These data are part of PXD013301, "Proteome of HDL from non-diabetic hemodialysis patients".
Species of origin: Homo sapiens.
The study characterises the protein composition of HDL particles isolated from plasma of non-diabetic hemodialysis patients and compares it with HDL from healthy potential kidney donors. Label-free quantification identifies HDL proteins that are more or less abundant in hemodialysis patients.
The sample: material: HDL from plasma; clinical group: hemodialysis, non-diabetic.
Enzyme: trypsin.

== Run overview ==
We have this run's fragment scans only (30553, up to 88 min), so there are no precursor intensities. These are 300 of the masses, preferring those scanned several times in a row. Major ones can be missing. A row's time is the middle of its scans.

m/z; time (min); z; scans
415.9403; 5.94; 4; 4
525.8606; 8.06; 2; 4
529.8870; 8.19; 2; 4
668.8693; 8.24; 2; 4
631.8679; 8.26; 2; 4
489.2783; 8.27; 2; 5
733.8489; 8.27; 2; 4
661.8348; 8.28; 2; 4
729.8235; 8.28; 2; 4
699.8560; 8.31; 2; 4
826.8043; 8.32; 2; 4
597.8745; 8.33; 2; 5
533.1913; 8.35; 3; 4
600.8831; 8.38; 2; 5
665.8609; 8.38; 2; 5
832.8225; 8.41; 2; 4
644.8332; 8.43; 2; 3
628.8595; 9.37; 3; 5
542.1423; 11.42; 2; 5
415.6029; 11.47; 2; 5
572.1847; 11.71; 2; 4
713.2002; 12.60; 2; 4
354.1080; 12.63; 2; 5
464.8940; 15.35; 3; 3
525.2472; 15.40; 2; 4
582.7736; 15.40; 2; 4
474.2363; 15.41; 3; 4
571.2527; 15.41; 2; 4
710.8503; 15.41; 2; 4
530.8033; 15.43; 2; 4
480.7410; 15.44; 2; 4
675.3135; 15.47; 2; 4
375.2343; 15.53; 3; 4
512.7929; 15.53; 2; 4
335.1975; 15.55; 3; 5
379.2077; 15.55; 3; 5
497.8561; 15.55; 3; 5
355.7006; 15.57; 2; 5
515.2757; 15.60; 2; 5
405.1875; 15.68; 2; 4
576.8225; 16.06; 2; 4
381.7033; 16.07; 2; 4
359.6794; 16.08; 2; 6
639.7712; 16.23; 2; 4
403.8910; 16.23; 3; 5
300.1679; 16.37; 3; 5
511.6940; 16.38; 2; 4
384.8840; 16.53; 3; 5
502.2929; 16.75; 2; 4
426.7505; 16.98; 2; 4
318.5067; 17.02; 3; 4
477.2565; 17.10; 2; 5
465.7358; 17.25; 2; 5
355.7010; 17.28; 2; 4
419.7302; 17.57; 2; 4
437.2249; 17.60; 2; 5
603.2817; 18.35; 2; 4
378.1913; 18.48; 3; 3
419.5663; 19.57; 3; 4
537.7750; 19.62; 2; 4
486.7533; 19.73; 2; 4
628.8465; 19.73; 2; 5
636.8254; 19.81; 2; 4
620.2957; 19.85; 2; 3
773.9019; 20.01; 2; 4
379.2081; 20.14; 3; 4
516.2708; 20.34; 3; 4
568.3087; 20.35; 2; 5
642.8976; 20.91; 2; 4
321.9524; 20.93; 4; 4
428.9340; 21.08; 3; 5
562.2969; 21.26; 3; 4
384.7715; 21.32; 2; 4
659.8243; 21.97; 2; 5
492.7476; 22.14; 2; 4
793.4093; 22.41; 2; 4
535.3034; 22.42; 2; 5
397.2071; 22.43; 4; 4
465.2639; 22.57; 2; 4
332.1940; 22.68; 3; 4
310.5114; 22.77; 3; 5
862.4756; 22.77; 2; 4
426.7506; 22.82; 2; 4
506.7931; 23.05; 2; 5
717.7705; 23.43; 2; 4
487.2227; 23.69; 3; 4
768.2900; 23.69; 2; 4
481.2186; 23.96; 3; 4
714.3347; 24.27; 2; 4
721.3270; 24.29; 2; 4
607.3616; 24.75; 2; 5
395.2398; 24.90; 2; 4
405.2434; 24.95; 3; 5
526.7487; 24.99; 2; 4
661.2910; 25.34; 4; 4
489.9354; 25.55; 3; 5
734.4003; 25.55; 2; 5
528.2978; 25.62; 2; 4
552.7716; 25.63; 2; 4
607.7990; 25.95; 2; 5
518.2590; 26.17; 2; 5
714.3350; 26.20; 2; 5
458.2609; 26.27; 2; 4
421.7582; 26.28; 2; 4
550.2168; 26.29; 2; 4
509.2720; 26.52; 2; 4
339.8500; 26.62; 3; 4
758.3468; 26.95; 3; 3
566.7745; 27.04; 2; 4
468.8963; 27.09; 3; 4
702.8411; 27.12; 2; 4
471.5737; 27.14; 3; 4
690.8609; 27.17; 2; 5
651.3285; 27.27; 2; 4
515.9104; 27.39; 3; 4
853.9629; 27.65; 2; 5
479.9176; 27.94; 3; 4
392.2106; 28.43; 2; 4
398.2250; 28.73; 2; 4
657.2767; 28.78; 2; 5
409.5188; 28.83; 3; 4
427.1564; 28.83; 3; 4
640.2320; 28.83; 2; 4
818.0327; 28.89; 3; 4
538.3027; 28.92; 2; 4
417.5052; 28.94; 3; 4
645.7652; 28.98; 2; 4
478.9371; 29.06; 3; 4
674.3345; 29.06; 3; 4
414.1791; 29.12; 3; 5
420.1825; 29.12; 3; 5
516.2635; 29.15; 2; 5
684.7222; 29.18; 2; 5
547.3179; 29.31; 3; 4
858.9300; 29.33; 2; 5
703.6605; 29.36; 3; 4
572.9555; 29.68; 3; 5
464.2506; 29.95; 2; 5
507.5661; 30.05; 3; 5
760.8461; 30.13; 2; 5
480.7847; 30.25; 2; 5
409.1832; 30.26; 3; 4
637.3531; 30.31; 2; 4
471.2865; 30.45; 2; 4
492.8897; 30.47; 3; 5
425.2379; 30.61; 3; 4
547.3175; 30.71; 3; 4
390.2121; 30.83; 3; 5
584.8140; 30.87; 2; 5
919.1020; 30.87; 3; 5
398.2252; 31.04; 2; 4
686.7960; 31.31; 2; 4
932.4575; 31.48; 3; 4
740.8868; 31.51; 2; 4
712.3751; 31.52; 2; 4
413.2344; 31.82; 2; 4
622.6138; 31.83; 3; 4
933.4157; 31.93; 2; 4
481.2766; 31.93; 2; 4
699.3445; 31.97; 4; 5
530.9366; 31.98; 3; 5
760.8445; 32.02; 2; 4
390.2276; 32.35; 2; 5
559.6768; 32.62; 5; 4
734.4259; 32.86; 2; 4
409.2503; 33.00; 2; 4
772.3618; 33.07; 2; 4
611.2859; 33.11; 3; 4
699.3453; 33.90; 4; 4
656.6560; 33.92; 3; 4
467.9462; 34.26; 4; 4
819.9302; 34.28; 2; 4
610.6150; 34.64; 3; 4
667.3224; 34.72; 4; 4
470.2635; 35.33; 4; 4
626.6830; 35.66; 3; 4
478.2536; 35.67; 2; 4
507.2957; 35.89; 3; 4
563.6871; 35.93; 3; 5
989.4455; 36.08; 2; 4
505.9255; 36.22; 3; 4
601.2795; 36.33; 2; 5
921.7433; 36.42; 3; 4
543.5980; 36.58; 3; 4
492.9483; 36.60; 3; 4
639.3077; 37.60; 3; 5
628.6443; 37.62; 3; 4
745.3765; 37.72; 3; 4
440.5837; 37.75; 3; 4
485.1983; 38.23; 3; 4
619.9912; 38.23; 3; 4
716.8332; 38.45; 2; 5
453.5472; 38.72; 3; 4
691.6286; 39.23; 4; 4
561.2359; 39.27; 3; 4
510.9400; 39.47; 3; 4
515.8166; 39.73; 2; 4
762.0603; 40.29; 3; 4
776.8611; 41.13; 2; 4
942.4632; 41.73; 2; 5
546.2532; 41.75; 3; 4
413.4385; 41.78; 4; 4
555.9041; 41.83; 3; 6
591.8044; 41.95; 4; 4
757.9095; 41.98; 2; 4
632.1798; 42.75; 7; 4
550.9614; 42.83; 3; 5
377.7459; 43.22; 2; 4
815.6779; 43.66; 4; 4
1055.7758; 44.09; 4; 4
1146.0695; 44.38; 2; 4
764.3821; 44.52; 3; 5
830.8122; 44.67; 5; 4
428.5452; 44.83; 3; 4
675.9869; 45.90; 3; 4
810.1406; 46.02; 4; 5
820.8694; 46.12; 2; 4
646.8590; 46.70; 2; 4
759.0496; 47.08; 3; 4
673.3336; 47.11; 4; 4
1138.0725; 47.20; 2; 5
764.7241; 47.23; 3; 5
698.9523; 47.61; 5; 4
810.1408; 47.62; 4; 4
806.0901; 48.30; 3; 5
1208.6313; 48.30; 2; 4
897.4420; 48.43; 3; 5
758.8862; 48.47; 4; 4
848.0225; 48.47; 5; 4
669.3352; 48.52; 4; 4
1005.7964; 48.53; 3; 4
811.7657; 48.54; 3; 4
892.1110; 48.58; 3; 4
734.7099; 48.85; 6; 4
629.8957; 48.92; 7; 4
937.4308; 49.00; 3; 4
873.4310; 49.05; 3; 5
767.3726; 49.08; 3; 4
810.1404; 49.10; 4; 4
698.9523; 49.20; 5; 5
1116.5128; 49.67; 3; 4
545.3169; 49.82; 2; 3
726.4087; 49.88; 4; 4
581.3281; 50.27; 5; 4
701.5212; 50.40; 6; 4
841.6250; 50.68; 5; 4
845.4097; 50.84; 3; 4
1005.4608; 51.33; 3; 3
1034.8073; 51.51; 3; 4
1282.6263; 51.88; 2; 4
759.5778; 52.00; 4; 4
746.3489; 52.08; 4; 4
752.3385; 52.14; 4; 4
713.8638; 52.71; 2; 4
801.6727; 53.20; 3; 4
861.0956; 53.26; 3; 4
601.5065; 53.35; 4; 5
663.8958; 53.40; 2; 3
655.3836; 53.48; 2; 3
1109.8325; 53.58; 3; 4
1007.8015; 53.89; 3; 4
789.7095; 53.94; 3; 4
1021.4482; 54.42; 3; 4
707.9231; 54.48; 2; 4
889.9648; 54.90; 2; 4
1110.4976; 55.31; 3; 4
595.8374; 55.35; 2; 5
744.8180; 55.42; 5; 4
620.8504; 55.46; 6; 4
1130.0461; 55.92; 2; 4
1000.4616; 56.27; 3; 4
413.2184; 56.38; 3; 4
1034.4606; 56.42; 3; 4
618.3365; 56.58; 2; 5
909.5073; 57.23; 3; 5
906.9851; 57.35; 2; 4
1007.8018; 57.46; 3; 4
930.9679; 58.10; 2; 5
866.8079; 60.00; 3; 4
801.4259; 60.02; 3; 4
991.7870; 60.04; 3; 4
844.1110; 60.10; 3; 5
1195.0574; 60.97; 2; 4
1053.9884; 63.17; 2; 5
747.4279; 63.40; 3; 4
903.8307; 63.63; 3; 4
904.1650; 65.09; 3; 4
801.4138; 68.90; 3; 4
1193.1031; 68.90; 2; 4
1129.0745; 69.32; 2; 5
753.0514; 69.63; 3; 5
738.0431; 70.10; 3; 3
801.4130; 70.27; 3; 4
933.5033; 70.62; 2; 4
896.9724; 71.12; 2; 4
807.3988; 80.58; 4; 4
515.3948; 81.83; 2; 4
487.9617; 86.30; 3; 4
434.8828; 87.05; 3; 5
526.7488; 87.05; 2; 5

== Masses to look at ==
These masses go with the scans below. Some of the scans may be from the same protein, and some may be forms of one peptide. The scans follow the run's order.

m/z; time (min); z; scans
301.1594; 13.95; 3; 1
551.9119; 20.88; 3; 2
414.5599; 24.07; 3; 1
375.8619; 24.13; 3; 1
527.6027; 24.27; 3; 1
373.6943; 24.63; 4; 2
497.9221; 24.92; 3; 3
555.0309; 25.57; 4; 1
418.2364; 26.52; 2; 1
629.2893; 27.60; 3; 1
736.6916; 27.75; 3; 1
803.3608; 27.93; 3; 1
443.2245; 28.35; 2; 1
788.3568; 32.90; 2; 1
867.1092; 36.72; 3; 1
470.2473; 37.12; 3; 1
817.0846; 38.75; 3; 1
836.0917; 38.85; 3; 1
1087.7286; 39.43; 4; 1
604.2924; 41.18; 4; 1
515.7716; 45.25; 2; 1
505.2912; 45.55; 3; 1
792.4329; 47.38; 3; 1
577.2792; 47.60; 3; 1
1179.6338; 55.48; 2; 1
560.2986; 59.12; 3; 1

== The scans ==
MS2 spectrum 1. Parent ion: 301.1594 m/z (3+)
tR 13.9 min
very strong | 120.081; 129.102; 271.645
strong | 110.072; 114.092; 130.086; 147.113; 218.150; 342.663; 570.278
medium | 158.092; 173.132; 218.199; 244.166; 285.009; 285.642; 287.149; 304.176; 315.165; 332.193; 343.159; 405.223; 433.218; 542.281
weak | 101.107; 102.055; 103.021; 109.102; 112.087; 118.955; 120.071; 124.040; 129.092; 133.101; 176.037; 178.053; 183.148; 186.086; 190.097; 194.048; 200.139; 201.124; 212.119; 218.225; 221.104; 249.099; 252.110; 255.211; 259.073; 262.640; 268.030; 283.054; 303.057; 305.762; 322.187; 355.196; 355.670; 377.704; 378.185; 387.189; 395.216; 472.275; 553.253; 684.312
Fragment assignments:
147.113,y1
218.150,y2
332.193,y3
377.704,y6++
304.176,b2
433.218,b3
570.278,b4
285.642,b4++
684.312,b5
342.663,b5++
378.185,b6++
129.102,y1-H2O
130.086,y1-NH3
200.139,y2-H2O
201.124,y2-NH3
315.165,y3-NH3
287.149,b2-NH3
553.253,b4-NH3
405.223,a3
542.281,a4
158.092,int NA-CO
186.086,int NA
252.110,int HN
101.107,imm K
102.055,imm E
110.072,imm H
112.087,imm R-NH3
120.081,imm F
Putative peptide: FREHNAK
Posterior probability: 0.99
From: Apolipoprotein B-100 (APOB, P04114)

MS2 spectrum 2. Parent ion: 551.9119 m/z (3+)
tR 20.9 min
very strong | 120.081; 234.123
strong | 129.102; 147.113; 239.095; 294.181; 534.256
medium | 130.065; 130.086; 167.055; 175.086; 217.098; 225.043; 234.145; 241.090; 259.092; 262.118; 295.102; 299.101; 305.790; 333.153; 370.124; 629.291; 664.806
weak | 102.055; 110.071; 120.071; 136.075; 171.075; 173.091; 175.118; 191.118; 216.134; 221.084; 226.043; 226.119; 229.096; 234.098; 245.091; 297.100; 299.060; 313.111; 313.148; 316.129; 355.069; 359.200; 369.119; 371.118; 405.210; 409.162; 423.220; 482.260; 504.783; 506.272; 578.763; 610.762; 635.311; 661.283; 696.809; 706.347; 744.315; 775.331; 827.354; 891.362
Fragment assignments:
147.113,y1
234.145,y2
482.260,y4
629.291,y5
744.315,y6
891.362,y7
610.762,y10++
661.283,y11++
696.809,y12++
262.118,b2
333.153,b3
129.102,y1-H2O
130.086,y1-NH3
216.134,y2-H2O
827.354,y7-CH4SO
578.763,y10-CH4SO++
664.806,y12-CH4SO++
245.091,b2-NH3
316.129,b3-NH3
234.123,a2
173.091,int AT
120.081,imm F
Putative peptide: NFATSNKM[Oxidation]DM[Oxidation]TFSK
Posterior probability: 0.99
From: Apolipoprotein B-100 (APOB, P04114)

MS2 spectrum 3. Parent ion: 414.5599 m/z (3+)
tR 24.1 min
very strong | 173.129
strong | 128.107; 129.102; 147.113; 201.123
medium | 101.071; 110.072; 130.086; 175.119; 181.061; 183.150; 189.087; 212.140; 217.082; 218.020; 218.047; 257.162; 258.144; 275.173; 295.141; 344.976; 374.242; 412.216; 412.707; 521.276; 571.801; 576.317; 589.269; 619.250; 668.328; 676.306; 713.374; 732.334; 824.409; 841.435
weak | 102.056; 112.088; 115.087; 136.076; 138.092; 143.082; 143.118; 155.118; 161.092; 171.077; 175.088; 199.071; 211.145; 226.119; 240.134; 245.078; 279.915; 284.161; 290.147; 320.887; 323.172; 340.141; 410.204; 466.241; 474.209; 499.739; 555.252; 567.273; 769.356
Fragment assignments:
147.113,y1
275.173,y2
138.092,y2++
374.242,y3
576.317,y4
713.374,y5
841.435,y6
521.276,y8++
571.801,y9++
201.123,b2
129.102,y1-H2O
130.086,y1-NH3
257.162,y2-H2O
258.144,y2-NH3
824.409,y6-NH3
412.707,y6-NH3++
173.129,a2
161.092,int TS-CO
171.077,int TS-H2O
189.087,int TS
340.141,int HW[Oxidation]
466.241,int SIQH
567.273,int QHW[Oxidation]V
101.071,imm Q
110.072,imm H
Putative peptide: VTSIQHW[Oxidation]VQK
Posterior probability: 0.90
From: Haptoglobin-related protein (HPR, P00739)

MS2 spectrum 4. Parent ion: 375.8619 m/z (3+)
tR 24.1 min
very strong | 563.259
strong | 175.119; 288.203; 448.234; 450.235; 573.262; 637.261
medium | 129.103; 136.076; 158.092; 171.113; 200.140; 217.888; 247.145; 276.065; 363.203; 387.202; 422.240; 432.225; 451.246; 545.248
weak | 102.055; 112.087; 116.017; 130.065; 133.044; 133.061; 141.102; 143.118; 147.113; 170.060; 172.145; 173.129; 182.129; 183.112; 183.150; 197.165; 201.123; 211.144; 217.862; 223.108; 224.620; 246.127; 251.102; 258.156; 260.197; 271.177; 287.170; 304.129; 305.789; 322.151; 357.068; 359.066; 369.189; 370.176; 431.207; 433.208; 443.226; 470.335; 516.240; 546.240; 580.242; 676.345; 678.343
Fragment assignments:
175.119,y1
288.203,y2
448.234,y3
224.620,y3++
563.259,y4
676.345,y5
200.140,b2
287.170,b3
450.235,b4
678.343,b6
158.092,y1-NH3
271.177,y2-NH3
431.207,y3-NH3
545.248,y4-H2O
546.240,y4-NH3
182.129,b2-H2O
183.112,b2-NH3
432.225,b4-H2O
433.208,b4-NH3
172.145,a2
422.240,a4
223.108,int SY-CO
251.102,int SY
276.065,int DC[Carbamidomethyl]
112.087,imm R-NH3
133.044,imm C(cam)
136.076,imm Y
Putative peptide: KASYLDC[Carbamidomethyl]IR
Posterior probability: 0.99
From: Serotransferrin (TF, P02787)

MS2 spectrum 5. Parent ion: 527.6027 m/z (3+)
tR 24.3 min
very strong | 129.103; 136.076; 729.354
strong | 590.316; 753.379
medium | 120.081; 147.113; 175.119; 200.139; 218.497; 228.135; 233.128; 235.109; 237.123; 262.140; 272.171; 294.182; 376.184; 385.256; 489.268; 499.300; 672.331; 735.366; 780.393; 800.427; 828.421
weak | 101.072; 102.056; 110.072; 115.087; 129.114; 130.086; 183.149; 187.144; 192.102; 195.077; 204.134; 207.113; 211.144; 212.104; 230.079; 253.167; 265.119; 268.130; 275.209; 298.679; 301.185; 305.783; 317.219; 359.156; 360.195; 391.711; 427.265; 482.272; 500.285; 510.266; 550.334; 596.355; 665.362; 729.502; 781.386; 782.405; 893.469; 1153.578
Fragment assignments:
147.113,y1
262.140,y2
376.184,y3
489.268,y4
590.316,y5
753.379,y6
500.285,b4
672.331,b6
729.354,b7
828.421,b8
129.103,y1-H2O
130.086,y1-NH3
359.156,y3-NH3
735.366,y6-H2O
253.167,b2-NH3
482.272,b4-H2O
800.427,a8
228.135,int LN
230.079,int ND
237.123,int YT-CO
265.119,int YT
102.056,imm E
129.114,imm R
136.076,imm Y
Putative peptide: LRTEGDGVYTLNDK
Posterior probability: 0.99
From: Haptoglobin-related protein (HPR, P00739) (or a close relative)
Further peaks fit a co-eluting peptide: AKVQPYLDDFQKK [z=3] - b2 200.139, y2 275.209, b4 427.265, y4 550.334, y5 665.362, y6 780.393, y7 893.469

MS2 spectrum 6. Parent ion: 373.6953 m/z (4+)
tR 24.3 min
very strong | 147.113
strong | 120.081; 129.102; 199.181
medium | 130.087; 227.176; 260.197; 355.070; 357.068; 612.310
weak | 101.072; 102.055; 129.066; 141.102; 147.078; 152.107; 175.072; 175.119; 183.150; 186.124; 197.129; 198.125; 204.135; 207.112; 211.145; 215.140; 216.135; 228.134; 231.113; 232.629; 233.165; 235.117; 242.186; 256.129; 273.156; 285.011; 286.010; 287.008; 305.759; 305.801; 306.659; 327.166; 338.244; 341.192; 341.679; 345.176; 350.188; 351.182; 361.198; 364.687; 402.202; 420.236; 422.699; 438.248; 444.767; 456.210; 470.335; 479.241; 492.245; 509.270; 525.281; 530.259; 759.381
Fragment assignments:
147.113,y1
204.135,y2
341.192,y3
438.248,y4
525.281,y5
612.310,y6
306.659,y6++
759.381,y7
216.135,b2
345.176,b3
492.245,b4
129.102,y1-H2O
130.087,y1-NH3
186.124,y2-H2O
420.236,y4-H2O
198.125,b2-H2O
327.166,b3-H2O
147.078,int SS-CO
175.072,int SS
235.117,int PH
101.072,imm Q
102.055,imm E
120.081,imm F
Putative peptide: SKEFQLFSSPHGK
Posterior probability: 0.99
From: Serotransferrin (TF, P02787)

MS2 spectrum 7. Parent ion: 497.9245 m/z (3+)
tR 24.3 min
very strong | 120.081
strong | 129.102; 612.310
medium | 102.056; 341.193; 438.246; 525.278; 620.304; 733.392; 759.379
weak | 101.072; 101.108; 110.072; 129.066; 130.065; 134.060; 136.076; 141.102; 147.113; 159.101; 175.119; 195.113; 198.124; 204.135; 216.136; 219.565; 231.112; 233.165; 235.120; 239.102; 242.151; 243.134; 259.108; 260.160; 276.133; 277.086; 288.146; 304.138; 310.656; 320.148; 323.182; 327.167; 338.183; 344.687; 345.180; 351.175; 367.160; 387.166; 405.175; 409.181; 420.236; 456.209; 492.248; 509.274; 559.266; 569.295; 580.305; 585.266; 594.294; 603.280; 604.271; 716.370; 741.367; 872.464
The same neutral mass as scan 6, at another charge and at about the same time. Shared peaks include that scan's b4, y1, y2, y3, y4, y5, y6 and y7.
Fragment assignments:
147.113,y1
204.135,y2
341.193,y3
438.246,y4
525.278,y5
612.310,y6
759.379,y7
872.464,y8
216.136,b2
345.180,b3
492.248,b4
620.304,b5
310.656,b5++
733.392,b6
129.102,y1-H2O
323.182,y3-H2O
420.236,y4-H2O
741.367,y7-H2O
198.124,b2-H2O
327.167,b3-H2O
603.280,b5-NH3
235.120,int PH
242.151,int QL
276.133,int FQ
387.166,int EFQ-H2O
405.175,int EFQ
409.181,int SSPH
101.072,imm Q
101.108,imm K
102.056,imm E
110.072,imm H
120.081,imm F
Putative peptide: SKEFQLFSSPHGK
Posterior probability: 0.99
From: Serotransferrin (TF, P02787)

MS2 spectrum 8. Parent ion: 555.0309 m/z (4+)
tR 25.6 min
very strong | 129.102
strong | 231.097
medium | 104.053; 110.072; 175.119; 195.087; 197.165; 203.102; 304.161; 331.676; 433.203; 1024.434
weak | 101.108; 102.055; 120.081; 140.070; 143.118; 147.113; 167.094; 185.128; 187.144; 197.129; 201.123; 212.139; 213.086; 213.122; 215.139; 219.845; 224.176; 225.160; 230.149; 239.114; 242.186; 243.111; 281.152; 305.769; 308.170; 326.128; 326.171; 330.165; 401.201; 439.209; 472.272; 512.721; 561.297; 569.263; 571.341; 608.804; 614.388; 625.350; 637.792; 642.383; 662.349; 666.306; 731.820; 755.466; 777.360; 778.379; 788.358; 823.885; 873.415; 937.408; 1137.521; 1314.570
Fragment assignments:
175.119,y1
304.161,y2
433.203,y3
561.297,y4
281.152,y4++
662.349,y5
331.676,y5++
937.408,y7
1024.434,y8
512.721,y8++
1137.521,y9
569.263,y9++
637.792,y10++
666.306,y11++
731.820,y12++
788.358,y13++
823.885,y14++
873.415,y15++
242.186,b2
472.272,b4
571.341,b5
642.383,b6
755.466,b7
778.379,b14++
1314.570,y11-NH3
224.176,b2-H2O
225.160,b2-NH3
625.350,b6-NH3
101.108,a1
614.388,a6
167.094,int GH-CO
185.128,int AL
187.144,int IT-CO
195.087,int GH
197.129,int IT-H2O
201.123,int LS
203.102,int TE-CO
212.139,int TK-H2O
213.086,int TE-H2O
215.139,int IT
230.149,int TK
231.097,int TE
308.170,int GHL
326.128,int MGH
330.165,int TEV
401.201,int TEVA
439.209,int LMGH
102.055,imm E
104.053,imm M
110.072,imm H
Putative peptide: KITEVALMGHLSC[Carbamidomethyl]DTKEER
Posterior probability: 0.99
From: Apolipoprotein B-100 (APOB, P04114)

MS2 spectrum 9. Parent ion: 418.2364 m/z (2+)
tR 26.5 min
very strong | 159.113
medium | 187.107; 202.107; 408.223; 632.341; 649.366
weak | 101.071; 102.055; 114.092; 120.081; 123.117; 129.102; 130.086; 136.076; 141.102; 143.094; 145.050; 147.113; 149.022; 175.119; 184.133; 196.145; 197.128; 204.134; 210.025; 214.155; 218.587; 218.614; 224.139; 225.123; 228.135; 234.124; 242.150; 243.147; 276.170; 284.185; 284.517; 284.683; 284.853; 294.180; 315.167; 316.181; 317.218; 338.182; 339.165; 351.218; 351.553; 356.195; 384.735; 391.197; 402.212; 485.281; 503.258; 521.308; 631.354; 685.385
Fragment assignments:
147.113,y1
294.180,y2
408.223,y3
521.308,y4
649.366,y5
187.107,b2
315.167,b3
129.102,y1-H2O
130.086,y1-NH3
276.170,y2-H2O
391.197,y3-NH3
632.341,y5-NH3
159.113,a2
214.155,int QI-CO
228.135,int VQ
242.150,int QI
356.195,int QIN
503.258,int QINF
101.071,imm Q
120.081,imm F
Putative peptide: SVQINFK
Posterior probability: 0.99
From: Apolipoprotein B-100 (APOB, P04114)

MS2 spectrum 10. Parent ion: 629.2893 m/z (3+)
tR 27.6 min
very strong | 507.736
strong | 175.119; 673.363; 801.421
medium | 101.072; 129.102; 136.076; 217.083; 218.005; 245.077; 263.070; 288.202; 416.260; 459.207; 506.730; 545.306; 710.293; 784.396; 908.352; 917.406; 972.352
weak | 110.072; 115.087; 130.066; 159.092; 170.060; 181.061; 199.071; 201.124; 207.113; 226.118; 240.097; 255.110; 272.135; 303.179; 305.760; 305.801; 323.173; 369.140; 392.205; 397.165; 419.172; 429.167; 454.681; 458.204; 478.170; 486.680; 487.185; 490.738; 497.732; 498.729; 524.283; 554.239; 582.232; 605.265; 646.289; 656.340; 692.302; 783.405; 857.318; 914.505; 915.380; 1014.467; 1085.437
Fragment assignments:
175.119,y1
303.179,y2
416.260,y3
545.306,y4
673.363,y5
801.421,y6
914.505,y7
272.135,b2
419.172,b3
582.232,b4
710.293,b5
429.167,b6++
972.352,b7
486.680,b7++
1085.437,b8
656.340,y5-NH3
783.405,y6-H2O
784.396,y6-NH3
392.205,y6-H2O++
255.110,b2-NH3
908.352,b7-CH4SO
478.170,b7-NH3++
554.239,a4
263.070,int M[Oxidation]D
101.072,imm Q
136.076,imm Y
487.185,b7++ isotope
Putative peptide: DRM[Oxidation]YQM[Oxidation]DIQQELQR
Posterior probability: 0.99
From: Apolipoprotein B-100 (APOB, P04114)

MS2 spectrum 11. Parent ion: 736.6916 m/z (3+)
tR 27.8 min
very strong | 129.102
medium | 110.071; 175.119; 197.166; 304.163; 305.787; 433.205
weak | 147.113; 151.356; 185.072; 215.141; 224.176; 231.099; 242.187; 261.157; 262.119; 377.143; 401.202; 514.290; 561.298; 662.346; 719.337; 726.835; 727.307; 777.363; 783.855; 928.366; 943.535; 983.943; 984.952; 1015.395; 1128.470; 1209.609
Compared with scan 8, this peptide measures about 9.04 Da lighter. Shared peaks include that scan's b2, y1, y2, y3, y4 and y5. Moved by the same mass, divided by the ion's charge: scan 8's y7 to 928.366, y8 to 1015.395, y9 to 1128.470, y12++ to 727.307, y13++ to 783.855.
Fragment assignments:
175.119,y1
304.163,y2
433.205,y3
561.298,y4
662.346,y5
777.363,y6
928.366,y7
1015.395,y8
1128.470,y9
727.307,y12++
783.855,y13++
983.943,y17++
242.187,b2
943.535,b9
224.176,b2-H2O
215.141,int IT
231.099,int TE
401.202,int TEVA
110.071,imm H
Putative peptide: KITEVALMGHLSC[Trioxidation]DTKEER
Posterior probability: 0.90
From: Apolipoprotein B-100 (APOB, P04114)

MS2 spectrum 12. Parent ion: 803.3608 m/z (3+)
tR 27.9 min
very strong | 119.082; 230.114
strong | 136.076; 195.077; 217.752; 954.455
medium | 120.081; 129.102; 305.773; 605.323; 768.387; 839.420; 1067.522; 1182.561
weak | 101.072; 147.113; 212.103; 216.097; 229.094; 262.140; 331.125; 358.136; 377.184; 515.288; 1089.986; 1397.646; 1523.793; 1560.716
Fragment assignments:
147.113,y1
262.140,y2
605.323,y5
768.387,y6
839.420,y7
954.455,y8
1067.522,y9
1182.561,y10
1397.646,y12
1560.716,y13
1089.986,y18++
230.114,b2
377.184,b3
129.102,y1-H2O
212.103,b2-H2O
216.097,int SQ
229.094,int NN
331.125,int SQD
358.136,int NNE
101.072,imm Q
120.081,imm F
136.076,imm Y
Putative peptide: TQFNNNEYSQDLDAYNTKDK
Posterior probability: 0.99
From: Apolipoprotein B-100 (APOB, P04114)

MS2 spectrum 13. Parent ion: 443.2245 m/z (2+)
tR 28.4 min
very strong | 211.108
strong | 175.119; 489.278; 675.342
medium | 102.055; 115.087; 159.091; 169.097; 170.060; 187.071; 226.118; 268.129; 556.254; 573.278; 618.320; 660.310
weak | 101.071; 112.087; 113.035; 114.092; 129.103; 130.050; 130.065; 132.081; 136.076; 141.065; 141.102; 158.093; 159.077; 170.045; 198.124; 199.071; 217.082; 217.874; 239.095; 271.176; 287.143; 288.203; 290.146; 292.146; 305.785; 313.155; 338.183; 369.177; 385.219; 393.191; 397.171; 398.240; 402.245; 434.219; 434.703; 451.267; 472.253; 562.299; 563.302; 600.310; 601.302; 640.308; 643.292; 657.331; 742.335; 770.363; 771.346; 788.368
Fragment assignments:
175.119,y1
288.203,y2
402.245,y3
489.278,y4
618.320,y5
675.342,y6
211.108,b2
268.129,b3
397.171,b4
158.093,y1-NH3
271.176,y2-NH3
385.219,y3-NH3
472.253,y4-NH3
600.310,y5-H2O
657.331,y6-H2O
369.177,a4
434.219,parent-H2O++
159.077,int GE-CO
187.071,int GE
199.071,int ES-H2O
217.082,int ES
102.055,imm E
112.087,imm R-NH3
Putative peptide: LN[Ammonia-loss]GESNLR
Posterior probability: 0.75
From: Apolipoprotein B-100 (APOB, P04114), if the peptide is right

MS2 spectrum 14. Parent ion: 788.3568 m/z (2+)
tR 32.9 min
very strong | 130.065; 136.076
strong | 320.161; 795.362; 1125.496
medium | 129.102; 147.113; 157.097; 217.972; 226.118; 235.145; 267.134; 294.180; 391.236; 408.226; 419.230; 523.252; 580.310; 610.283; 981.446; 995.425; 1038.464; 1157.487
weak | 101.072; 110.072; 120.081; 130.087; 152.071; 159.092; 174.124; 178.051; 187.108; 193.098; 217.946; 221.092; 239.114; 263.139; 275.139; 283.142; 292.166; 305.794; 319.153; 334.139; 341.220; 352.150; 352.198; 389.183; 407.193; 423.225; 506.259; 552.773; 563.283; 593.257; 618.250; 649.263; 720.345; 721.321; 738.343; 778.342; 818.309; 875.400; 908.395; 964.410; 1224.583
Fragment assignments: none made
Putative peptide: unknown

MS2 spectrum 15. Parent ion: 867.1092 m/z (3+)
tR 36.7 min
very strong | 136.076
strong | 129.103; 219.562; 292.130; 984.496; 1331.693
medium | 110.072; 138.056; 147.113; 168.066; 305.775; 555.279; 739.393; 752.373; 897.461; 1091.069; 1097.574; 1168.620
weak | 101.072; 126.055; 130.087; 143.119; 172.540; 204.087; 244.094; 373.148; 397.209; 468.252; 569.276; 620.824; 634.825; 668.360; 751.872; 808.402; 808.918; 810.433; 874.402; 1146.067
Fragment assignments:
147.113,y1
397.209,y3
468.252,y4
555.279,y5
668.360,y6
739.393,y7
810.433,y8
897.461,y9
984.496,y10
1097.574,y11
1168.620,y12
1331.693,y13
292.130,b3
634.825,b11++
751.872,b13++
808.402,b14++
129.103,y1-H2O
130.087,y1-NH3
1146.067,y21-NH3++
569.276,b10-H2O++
101.072,a2
244.094,int NE
110.072,imm H
136.076,imm Y
752.373,b13++ isotope
Putative peptide: GAYQNNEIKHIYAISSAALSASYK
Posterior probability: 0.99
From: Apolipoprotein B-100 (APOB, P04114)

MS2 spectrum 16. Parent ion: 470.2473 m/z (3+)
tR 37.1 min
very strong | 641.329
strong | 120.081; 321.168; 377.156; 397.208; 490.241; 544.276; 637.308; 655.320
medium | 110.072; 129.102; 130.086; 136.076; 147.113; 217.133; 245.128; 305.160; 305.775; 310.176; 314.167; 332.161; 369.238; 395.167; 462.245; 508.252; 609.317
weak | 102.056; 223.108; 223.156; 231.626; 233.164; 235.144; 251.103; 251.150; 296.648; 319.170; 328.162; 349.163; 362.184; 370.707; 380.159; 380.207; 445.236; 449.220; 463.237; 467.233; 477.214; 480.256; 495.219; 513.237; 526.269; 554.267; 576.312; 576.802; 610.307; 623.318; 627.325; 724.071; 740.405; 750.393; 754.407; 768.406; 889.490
Fragment assignments:
147.113,y1
310.176,y2
397.208,y3
544.276,y4
641.329,y5
321.168,y5++
754.407,y6
576.312,y9++
395.167,b3
508.252,b4
655.320,b5
328.162,b5++
768.406,b6
129.102,y1-H2O
130.086,y1-NH3
526.269,y4-H2O
623.318,y5-H2O
377.156,b3-H2O
490.241,b4-H2O
637.308,b5-H2O
750.393,b6-H2O
102.056,a1
480.256,a4
627.325,a5
740.405,a6
217.133,int PF-CO
223.108,int SY-CO
223.156,int HL-CO
245.128,int PF
251.103,int SY
251.150,int HL
332.161,int PFS
110.072,imm H
120.081,imm F
136.076,imm Y
Putative peptide: EQHLFLPFSYK
Posterior probability: 0.99
From: Apolipoprotein B-100 (APOB, P04114)

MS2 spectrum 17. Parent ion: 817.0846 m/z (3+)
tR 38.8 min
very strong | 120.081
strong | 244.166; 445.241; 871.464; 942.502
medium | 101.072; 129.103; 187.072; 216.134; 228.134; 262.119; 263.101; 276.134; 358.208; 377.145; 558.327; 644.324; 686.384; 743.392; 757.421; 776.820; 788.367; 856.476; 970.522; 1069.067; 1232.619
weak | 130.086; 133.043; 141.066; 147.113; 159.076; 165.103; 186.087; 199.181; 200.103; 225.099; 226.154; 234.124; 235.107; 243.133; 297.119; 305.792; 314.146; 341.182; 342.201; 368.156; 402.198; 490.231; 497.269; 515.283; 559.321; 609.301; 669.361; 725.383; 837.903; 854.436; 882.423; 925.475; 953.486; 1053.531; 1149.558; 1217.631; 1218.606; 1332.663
Fragment assignments:
147.113,y1
244.166,y2
358.208,y3
445.241,y4
558.327,y5
686.384,y6
757.421,y7
871.464,y8
942.502,y9
1217.631,y11
1332.663,y12
187.072,b2
402.198,b4
515.283,b5
644.324,b6
743.392,b7
856.476,b8
970.522,b9
1232.619,b11
129.103,y1-H2O
130.086,y1-NH3
226.154,y2-H2O
341.182,y3-NH3
669.361,y6-NH3
854.436,y8-NH3
925.475,y9-NH3
1053.531,y10-NH3
497.269,b5-H2O
725.383,b7-H2O
953.486,b9-NH3
837.903,b15-H2O++
159.076,a2
186.087,int AN
200.103,int QA
216.134,int SK
228.134,int LN
234.124,int NF-CO
235.107,int FD-CO
243.133,int LE
262.119,int NF
263.101,int FD
276.134,int FQ
314.146,int QAN
342.201,int LEV
377.145,int NFD
490.231,int LNFD
101.072,imm Q
120.081,imm F
Putative peptide: GESKLEVLNFDFQANAQLSNPK
Posterior probability: 0.99
From: Apolipoprotein B-100 (APOB, P04114)

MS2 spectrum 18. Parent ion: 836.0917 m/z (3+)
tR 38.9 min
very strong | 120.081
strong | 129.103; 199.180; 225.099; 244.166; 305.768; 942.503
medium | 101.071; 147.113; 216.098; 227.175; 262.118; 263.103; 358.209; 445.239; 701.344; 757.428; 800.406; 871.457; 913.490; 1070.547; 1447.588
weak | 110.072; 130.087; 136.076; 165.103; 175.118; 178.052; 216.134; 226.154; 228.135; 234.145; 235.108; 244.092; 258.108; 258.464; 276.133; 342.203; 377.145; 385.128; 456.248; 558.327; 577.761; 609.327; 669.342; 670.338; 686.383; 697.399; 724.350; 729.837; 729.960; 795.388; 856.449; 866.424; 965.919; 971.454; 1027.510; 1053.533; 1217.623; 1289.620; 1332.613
Fragment assignments:
147.113,y1
244.166,y2
358.209,y3
445.239,y4
558.327,y5
686.383,y6
757.428,y7
871.457,y8
942.503,y9
1070.547,y10
1217.623,y11
609.327,y11++
244.092,b2
701.344,b6
800.406,b7
913.490,b8
1289.620,b11
129.103,y1-H2O
130.087,y1-NH3
226.154,y2-H2O
1053.533,y10-NH3
866.424,b15-H2O++
216.098,a2
216.134,int SK
228.135,int LN
235.108,int FD-CO
262.118,int NF
263.103,int FD
276.133,int FQ
342.203,int LEV
377.145,int NFD
456.248,int EVLN
101.071,imm Q
120.081,imm F
Putative peptide: [Carbamidomethyl]-GESKLEVLNFDFQANAQLSNPK
Posterior probability: 0.45
Not ruled out: GE[Carbamidomethyl]SKLEVLNFDFQANAQLSNPK, probability 0.20
The doubt is over which residue is modified.
From: Apolipoprotein B-100 (APOB, P04114), if the peptide is right

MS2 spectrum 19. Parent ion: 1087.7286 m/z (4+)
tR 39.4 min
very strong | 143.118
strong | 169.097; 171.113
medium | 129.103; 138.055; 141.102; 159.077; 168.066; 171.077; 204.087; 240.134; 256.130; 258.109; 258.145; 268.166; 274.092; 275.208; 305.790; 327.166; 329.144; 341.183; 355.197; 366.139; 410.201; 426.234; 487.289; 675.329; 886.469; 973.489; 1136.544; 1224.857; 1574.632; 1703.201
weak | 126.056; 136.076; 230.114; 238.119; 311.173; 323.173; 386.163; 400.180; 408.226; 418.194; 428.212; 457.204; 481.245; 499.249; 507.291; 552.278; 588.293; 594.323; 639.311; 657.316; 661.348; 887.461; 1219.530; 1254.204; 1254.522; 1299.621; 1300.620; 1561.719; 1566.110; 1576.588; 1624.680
Fragment assignments:
275.208,y2
487.289,y4
661.348,y6
886.469,y8
973.489,y9
1136.544,y10
1299.621,y11
1561.719,y13
1624.680,y27++
1254.204,y33+++
171.113,b2
258.145,b3
588.293,b7
675.329,b8
129.103,y1-H2O
1219.530,y20-NH3++
1566.110,y26-H2O++
240.134,b3-H2O
341.183,b4-H2O
428.212,b5-H2O
499.249,b6-H2O
657.316,b8-H2O
143.118,a2
141.102,int PA-CO
159.077,int SA
169.097,int PA
230.114,int SAA
238.119,int ASP-H2O
256.130,int ASP
268.166,int PAV
327.166,int AASP
355.197,int SPAV
400.180,int SPQS
426.234,int PAVGT
136.076,imm Y
1300.620,y11 isotope
Putative peptide: GISTSAASPAVGTVGMDM[Oxidation]DEDDDFSKWN[Deamidated]FYYSPQSSPDKK
Posterior probability: 0.35
Not ruled out: GISTSAASPAVGTVGM[Oxidation]DMDEDDDFSKWN[Deamidated]FYYSPQSSPDKK, probability 0.35; GISTSAASPAVGTVGMDMDEDDDFSKW[Oxidation]N[Deamidated]FYYSPQSSPDKK, probability 0.10
The doubt is over which residue is modified.
From: Apolipoprotein B-100 (APOB, P04114)

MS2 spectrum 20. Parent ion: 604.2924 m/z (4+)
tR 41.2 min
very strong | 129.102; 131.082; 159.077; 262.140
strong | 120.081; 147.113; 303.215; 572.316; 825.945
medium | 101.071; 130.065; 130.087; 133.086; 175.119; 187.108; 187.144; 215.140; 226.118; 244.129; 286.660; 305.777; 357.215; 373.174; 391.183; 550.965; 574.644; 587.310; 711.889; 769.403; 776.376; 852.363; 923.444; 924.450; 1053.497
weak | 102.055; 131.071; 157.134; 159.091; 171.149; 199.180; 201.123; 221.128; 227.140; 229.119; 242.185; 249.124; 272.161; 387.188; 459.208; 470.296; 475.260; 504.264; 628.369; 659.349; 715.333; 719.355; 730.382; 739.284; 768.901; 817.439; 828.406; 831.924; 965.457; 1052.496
Fragment assignments:
175.119,y1
303.215,y2
475.260,y4
159.091,y4+++
572.316,y5
286.660,y5++
659.349,y6
730.382,y7
244.129,b2
739.284,b6
852.363,b7
965.457,b8
226.118,b2-H2O
719.355,b12-NH3++
776.376,b13-H2O++
101.071,imm Q
102.055,imm E
120.081,imm F
Putative peptide: DKDQEVLLQTFLDDASPGDKR, carrying an aluminium ion in place of three protons (+23.958 Da) at an undetermined site
Posterior probability: 0.90
From: Apolipoprotein B-100 (APOB, P04114)

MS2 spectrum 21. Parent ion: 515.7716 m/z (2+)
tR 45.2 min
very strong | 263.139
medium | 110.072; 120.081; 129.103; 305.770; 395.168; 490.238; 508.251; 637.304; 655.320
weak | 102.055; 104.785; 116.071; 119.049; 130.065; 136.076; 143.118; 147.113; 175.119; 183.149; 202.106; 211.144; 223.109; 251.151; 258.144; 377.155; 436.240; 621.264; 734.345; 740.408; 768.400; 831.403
Compared with scan 16, the neutral mass is about 378.19 Da lighter. Shared peaks include scan 16's b3, b4, b5 and b6. Moved by the same mass: scan 16's y5 to 263.139 (y2 here).
Fragment assignments:
263.139,y2
395.168,b3
508.251,b4
655.320,b5
768.400,b6
377.155,b3-H2O
490.238,b4-H2O
637.304,b5-H2O
102.055,a1
740.408,a6
183.149,int LP-CO
211.144,int LP
251.151,int HL
110.072,imm H
120.081,imm F
Putative peptide: EQHLFLPF
Posterior probability: 0.95
From: Apolipoprotein B-100 (APOB, P04114)

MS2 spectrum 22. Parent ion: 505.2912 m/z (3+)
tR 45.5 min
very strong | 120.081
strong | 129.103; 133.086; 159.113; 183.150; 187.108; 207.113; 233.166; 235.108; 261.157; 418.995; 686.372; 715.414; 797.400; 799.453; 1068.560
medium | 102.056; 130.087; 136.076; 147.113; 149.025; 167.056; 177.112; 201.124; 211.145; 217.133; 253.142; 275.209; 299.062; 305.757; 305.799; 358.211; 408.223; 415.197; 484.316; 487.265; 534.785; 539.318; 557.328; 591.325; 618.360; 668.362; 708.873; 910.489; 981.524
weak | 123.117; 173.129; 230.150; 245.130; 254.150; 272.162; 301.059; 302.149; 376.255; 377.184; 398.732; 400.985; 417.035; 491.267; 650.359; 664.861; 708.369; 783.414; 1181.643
Fragment assignments:
147.113,y1
261.157,y3
408.223,y4
253.142,y5++
618.360,y6
715.414,y7
358.211,y7++
557.328,b5
686.372,b6
799.453,b7
129.103,y1-H2O
130.087,y1-NH3
187.108,y2-NH3
539.318,b5-H2O
668.362,b6-H2O
302.149,int PFG
484.316,int LKIE
102.056,imm E
120.081,imm F
Putative peptide: N[Deamidated]SLKIEIPLPFGGK
Posterior probability: 0.98
From: Apolipoprotein B-100 (APOB, P04114)

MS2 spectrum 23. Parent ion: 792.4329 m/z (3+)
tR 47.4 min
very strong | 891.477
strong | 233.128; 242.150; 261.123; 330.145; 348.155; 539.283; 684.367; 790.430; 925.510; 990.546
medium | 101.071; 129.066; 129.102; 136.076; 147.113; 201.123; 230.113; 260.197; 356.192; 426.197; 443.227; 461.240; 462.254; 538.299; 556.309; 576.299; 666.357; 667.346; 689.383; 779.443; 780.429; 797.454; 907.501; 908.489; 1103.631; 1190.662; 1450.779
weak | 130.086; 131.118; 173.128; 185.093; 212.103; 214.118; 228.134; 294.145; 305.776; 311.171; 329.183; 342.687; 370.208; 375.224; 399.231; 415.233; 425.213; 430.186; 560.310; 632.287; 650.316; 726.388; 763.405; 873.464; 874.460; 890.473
Fragment assignments:
147.113,y1
260.197,y2
375.224,y3
462.254,y4
576.299,y5
689.383,y6
790.430,y7
891.477,y8
990.546,y9
1103.631,y10
1190.662,y11
1450.779,y13
230.113,b2
329.183,b3
443.227,b4
556.309,b5
684.367,b6
797.454,b7
925.510,b8
129.102,y1-H2O
130.086,y1-NH3
873.464,y8-H2O
212.103,b2-H2O
311.171,b3-H2O
425.213,b4-H2O
426.197,b4-NH3
538.299,b5-H2O
539.283,b5-NH3
666.357,b6-H2O
667.346,b6-NH3
779.443,b7-H2O
780.429,b7-NH3
907.501,b8-H2O
908.489,b8-NH3
101.071,a1
415.233,a4
173.128,int TV-CO
201.123,int TV
214.118,int VN
228.134,int NL
233.128,int PY-CO
242.150,int LQ
261.123,int PY
330.145,int PYS-H2O
348.155,int PYS
356.192,int NLQ
370.208,int QLQ
461.240,int PYSL
560.310,int PYSLV
136.076,imm Y
874.460,y8-H2O isotope
Putative peptide: QTVNLQLQPYSLVTTLNSDLK
Posterior probability: 0.99
From: Apolipoprotein B-100 (APOB, P04114)

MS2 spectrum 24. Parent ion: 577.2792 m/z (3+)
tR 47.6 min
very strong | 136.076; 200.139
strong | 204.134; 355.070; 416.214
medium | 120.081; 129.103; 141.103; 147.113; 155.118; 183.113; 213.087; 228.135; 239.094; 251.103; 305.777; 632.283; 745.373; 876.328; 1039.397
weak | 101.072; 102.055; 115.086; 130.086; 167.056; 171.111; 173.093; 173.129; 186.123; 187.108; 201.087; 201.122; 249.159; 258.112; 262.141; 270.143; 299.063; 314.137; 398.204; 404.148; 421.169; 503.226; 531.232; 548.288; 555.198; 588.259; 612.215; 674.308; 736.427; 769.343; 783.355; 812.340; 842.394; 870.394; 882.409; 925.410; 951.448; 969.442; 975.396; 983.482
Fragment assignments: none made
Putative peptide: no peptide assigned

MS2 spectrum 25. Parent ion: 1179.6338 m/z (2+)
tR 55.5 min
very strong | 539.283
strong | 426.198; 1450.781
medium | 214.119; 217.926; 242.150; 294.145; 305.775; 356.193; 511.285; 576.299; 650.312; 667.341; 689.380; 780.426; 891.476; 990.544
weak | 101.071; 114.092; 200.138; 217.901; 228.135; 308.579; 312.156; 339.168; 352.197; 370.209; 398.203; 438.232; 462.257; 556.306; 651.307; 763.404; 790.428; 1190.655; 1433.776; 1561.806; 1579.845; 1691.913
Against scan 23, this peptide measures about 17.02 Da lighter. Recurring here: scan 23's y4, y5, y6, y7, y8, y9, y11 and y13. Moved by the same mass: that scan's b3 to 312.156, b4 to 426.198, b5 to 539.283, b6 to 667.341, b7 to 780.426.
Fragment assignments:
462.257,y4
576.299,y5
689.380,y6
790.428,y7
891.476,y8
990.544,y9
1190.655,y11
1450.781,y13
1691.913,y15
312.156,b3
426.198,b4
539.283,b5
667.341,b6
780.426,b7
1561.806,y14-NH3
294.145,b3-H2O
650.312,b6-NH3
763.404,b7-NH3
398.203,a4
511.285,a5
200.138,int NL-CO
214.119,int VN
228.135,int NL
242.150,int LQ
356.193,int NLQ
370.209,int QLQ
101.071,imm Q
Putative peptide: [Gln->pyro-Glu]-QTVNLQLQPYSLVTTLNSDLK
Posterior probability: 0.99
From: Apolipoprotein B-100 (APOB, P04114)

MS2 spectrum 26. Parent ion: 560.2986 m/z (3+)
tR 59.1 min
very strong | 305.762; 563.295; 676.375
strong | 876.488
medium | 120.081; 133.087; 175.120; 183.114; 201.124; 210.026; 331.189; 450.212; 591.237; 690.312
Fragment assignments:
175.120,y1
450.212,y3
563.295,y4
676.375,y5
876.488,y7
591.237,b6
690.312,b7
183.114,int IS-H2O
201.124,int IS
Putative peptide: M[Oxidation]SDLGAVISLLLW[Dioxidation]GR
Posterior probability: 0.85
From: Haptoglobin-related protein (HPR, P00739)

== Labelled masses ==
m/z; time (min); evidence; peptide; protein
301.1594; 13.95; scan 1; FREHNAK; APOB
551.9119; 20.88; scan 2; NFATSNKM[Oxidation]DM[Oxidation]TFSK; APOB
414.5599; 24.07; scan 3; VTSIQHW[Oxidation]VQK; HPR
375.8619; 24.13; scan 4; KASYLDC[Carbamidomethyl]IR; TF
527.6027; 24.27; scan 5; LRTEGDGVYTLNDK; HPR (or a close relative)
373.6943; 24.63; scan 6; SKEFQLFSSPHGK; TF
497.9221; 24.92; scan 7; SKEFQLFSSPHGK; TF
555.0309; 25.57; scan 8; KITEVALMGHLSC[Carbamidomethyl]DTKEER; APOB
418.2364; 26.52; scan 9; SVQINFK; APOB
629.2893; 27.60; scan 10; DRM[Oxidation]YQM[Oxidation]DIQQELQR; APOB
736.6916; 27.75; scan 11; KITEVALMGHLSC[Trioxidation]DTKEER; APOB
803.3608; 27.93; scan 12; TQFNNNEYSQDLDAYNTKDK; APOB
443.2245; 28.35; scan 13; LN[Ammonia-loss]GESNLR (uncertain); APOB, if the peptide is right
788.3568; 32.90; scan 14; unlabelled; -
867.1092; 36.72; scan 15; GAYQNNEIKHIYAISSAALSASYK; APOB
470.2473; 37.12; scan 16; EQHLFLPFSYK; APOB
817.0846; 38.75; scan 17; GESKLEVLNFDFQANAQLSNPK; APOB
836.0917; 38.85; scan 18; [Carbamidomethyl]-GESKLEVLNFDFQANAQLSNPK (only a guess); APOB, if the peptide is right
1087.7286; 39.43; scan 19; GISTSAASPAVGTVGMDM[Oxidation]DEDDDFSKWN[Deamidated]FYYSPQSSPDKK (site uncertain); APOB
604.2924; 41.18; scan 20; DKDQEVLLQTFLDDASPGDKR, carrying an aluminium ion in place of three protons (+23.958 Da) at an undetermined site; APOB
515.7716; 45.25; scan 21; EQHLFLPF; APOB
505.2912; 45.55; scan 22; N[Deamidated]SLKIEIPLPFGGK; APOB
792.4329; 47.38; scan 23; QTVNLQLQPYSLVTTLNSDLK; APOB
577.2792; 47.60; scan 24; unlabelled; -
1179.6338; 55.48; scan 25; [Gln->pyro-Glu]-QTVNLQLQPYSLVTTLNSDLK; APOB
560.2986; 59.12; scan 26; M[Oxidation]SDLGAVISLLLW[Dioxidation]GR; HPR

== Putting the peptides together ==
- Scans 1, 2, 8, 9, 10, 11, 12, 15, 16, 17, 19, 20, 21, 22, 23 and 25: 14 peptides of Apolipoprotein B-100 (APOB, P04114). These scans cover residues 263-273, 538-558, 1100-1118, 1292-1305, 1580-1593, 1690-1696, 1782-1802, 1829-1852, 1985-2004, 2521-2534, 2628-2634, 2797-2818 and 3996-4035 of its 4563 residues. Scans 13 and 18 may belong here too.
- Scans 3, 5 and 26: 3 peptides of Haptoglobin-related protein (HPR, P00739). These scans cover residues 1-15, 59-72 and 334-343 of its 348 residues. 1 of the peptides could also come from a close relative.
- Scans 4, 6 and 7: 2 peptides of Serotransferrin (TF, P02787). These scans cover residues 61-69 and 298-310 of its 698 residues.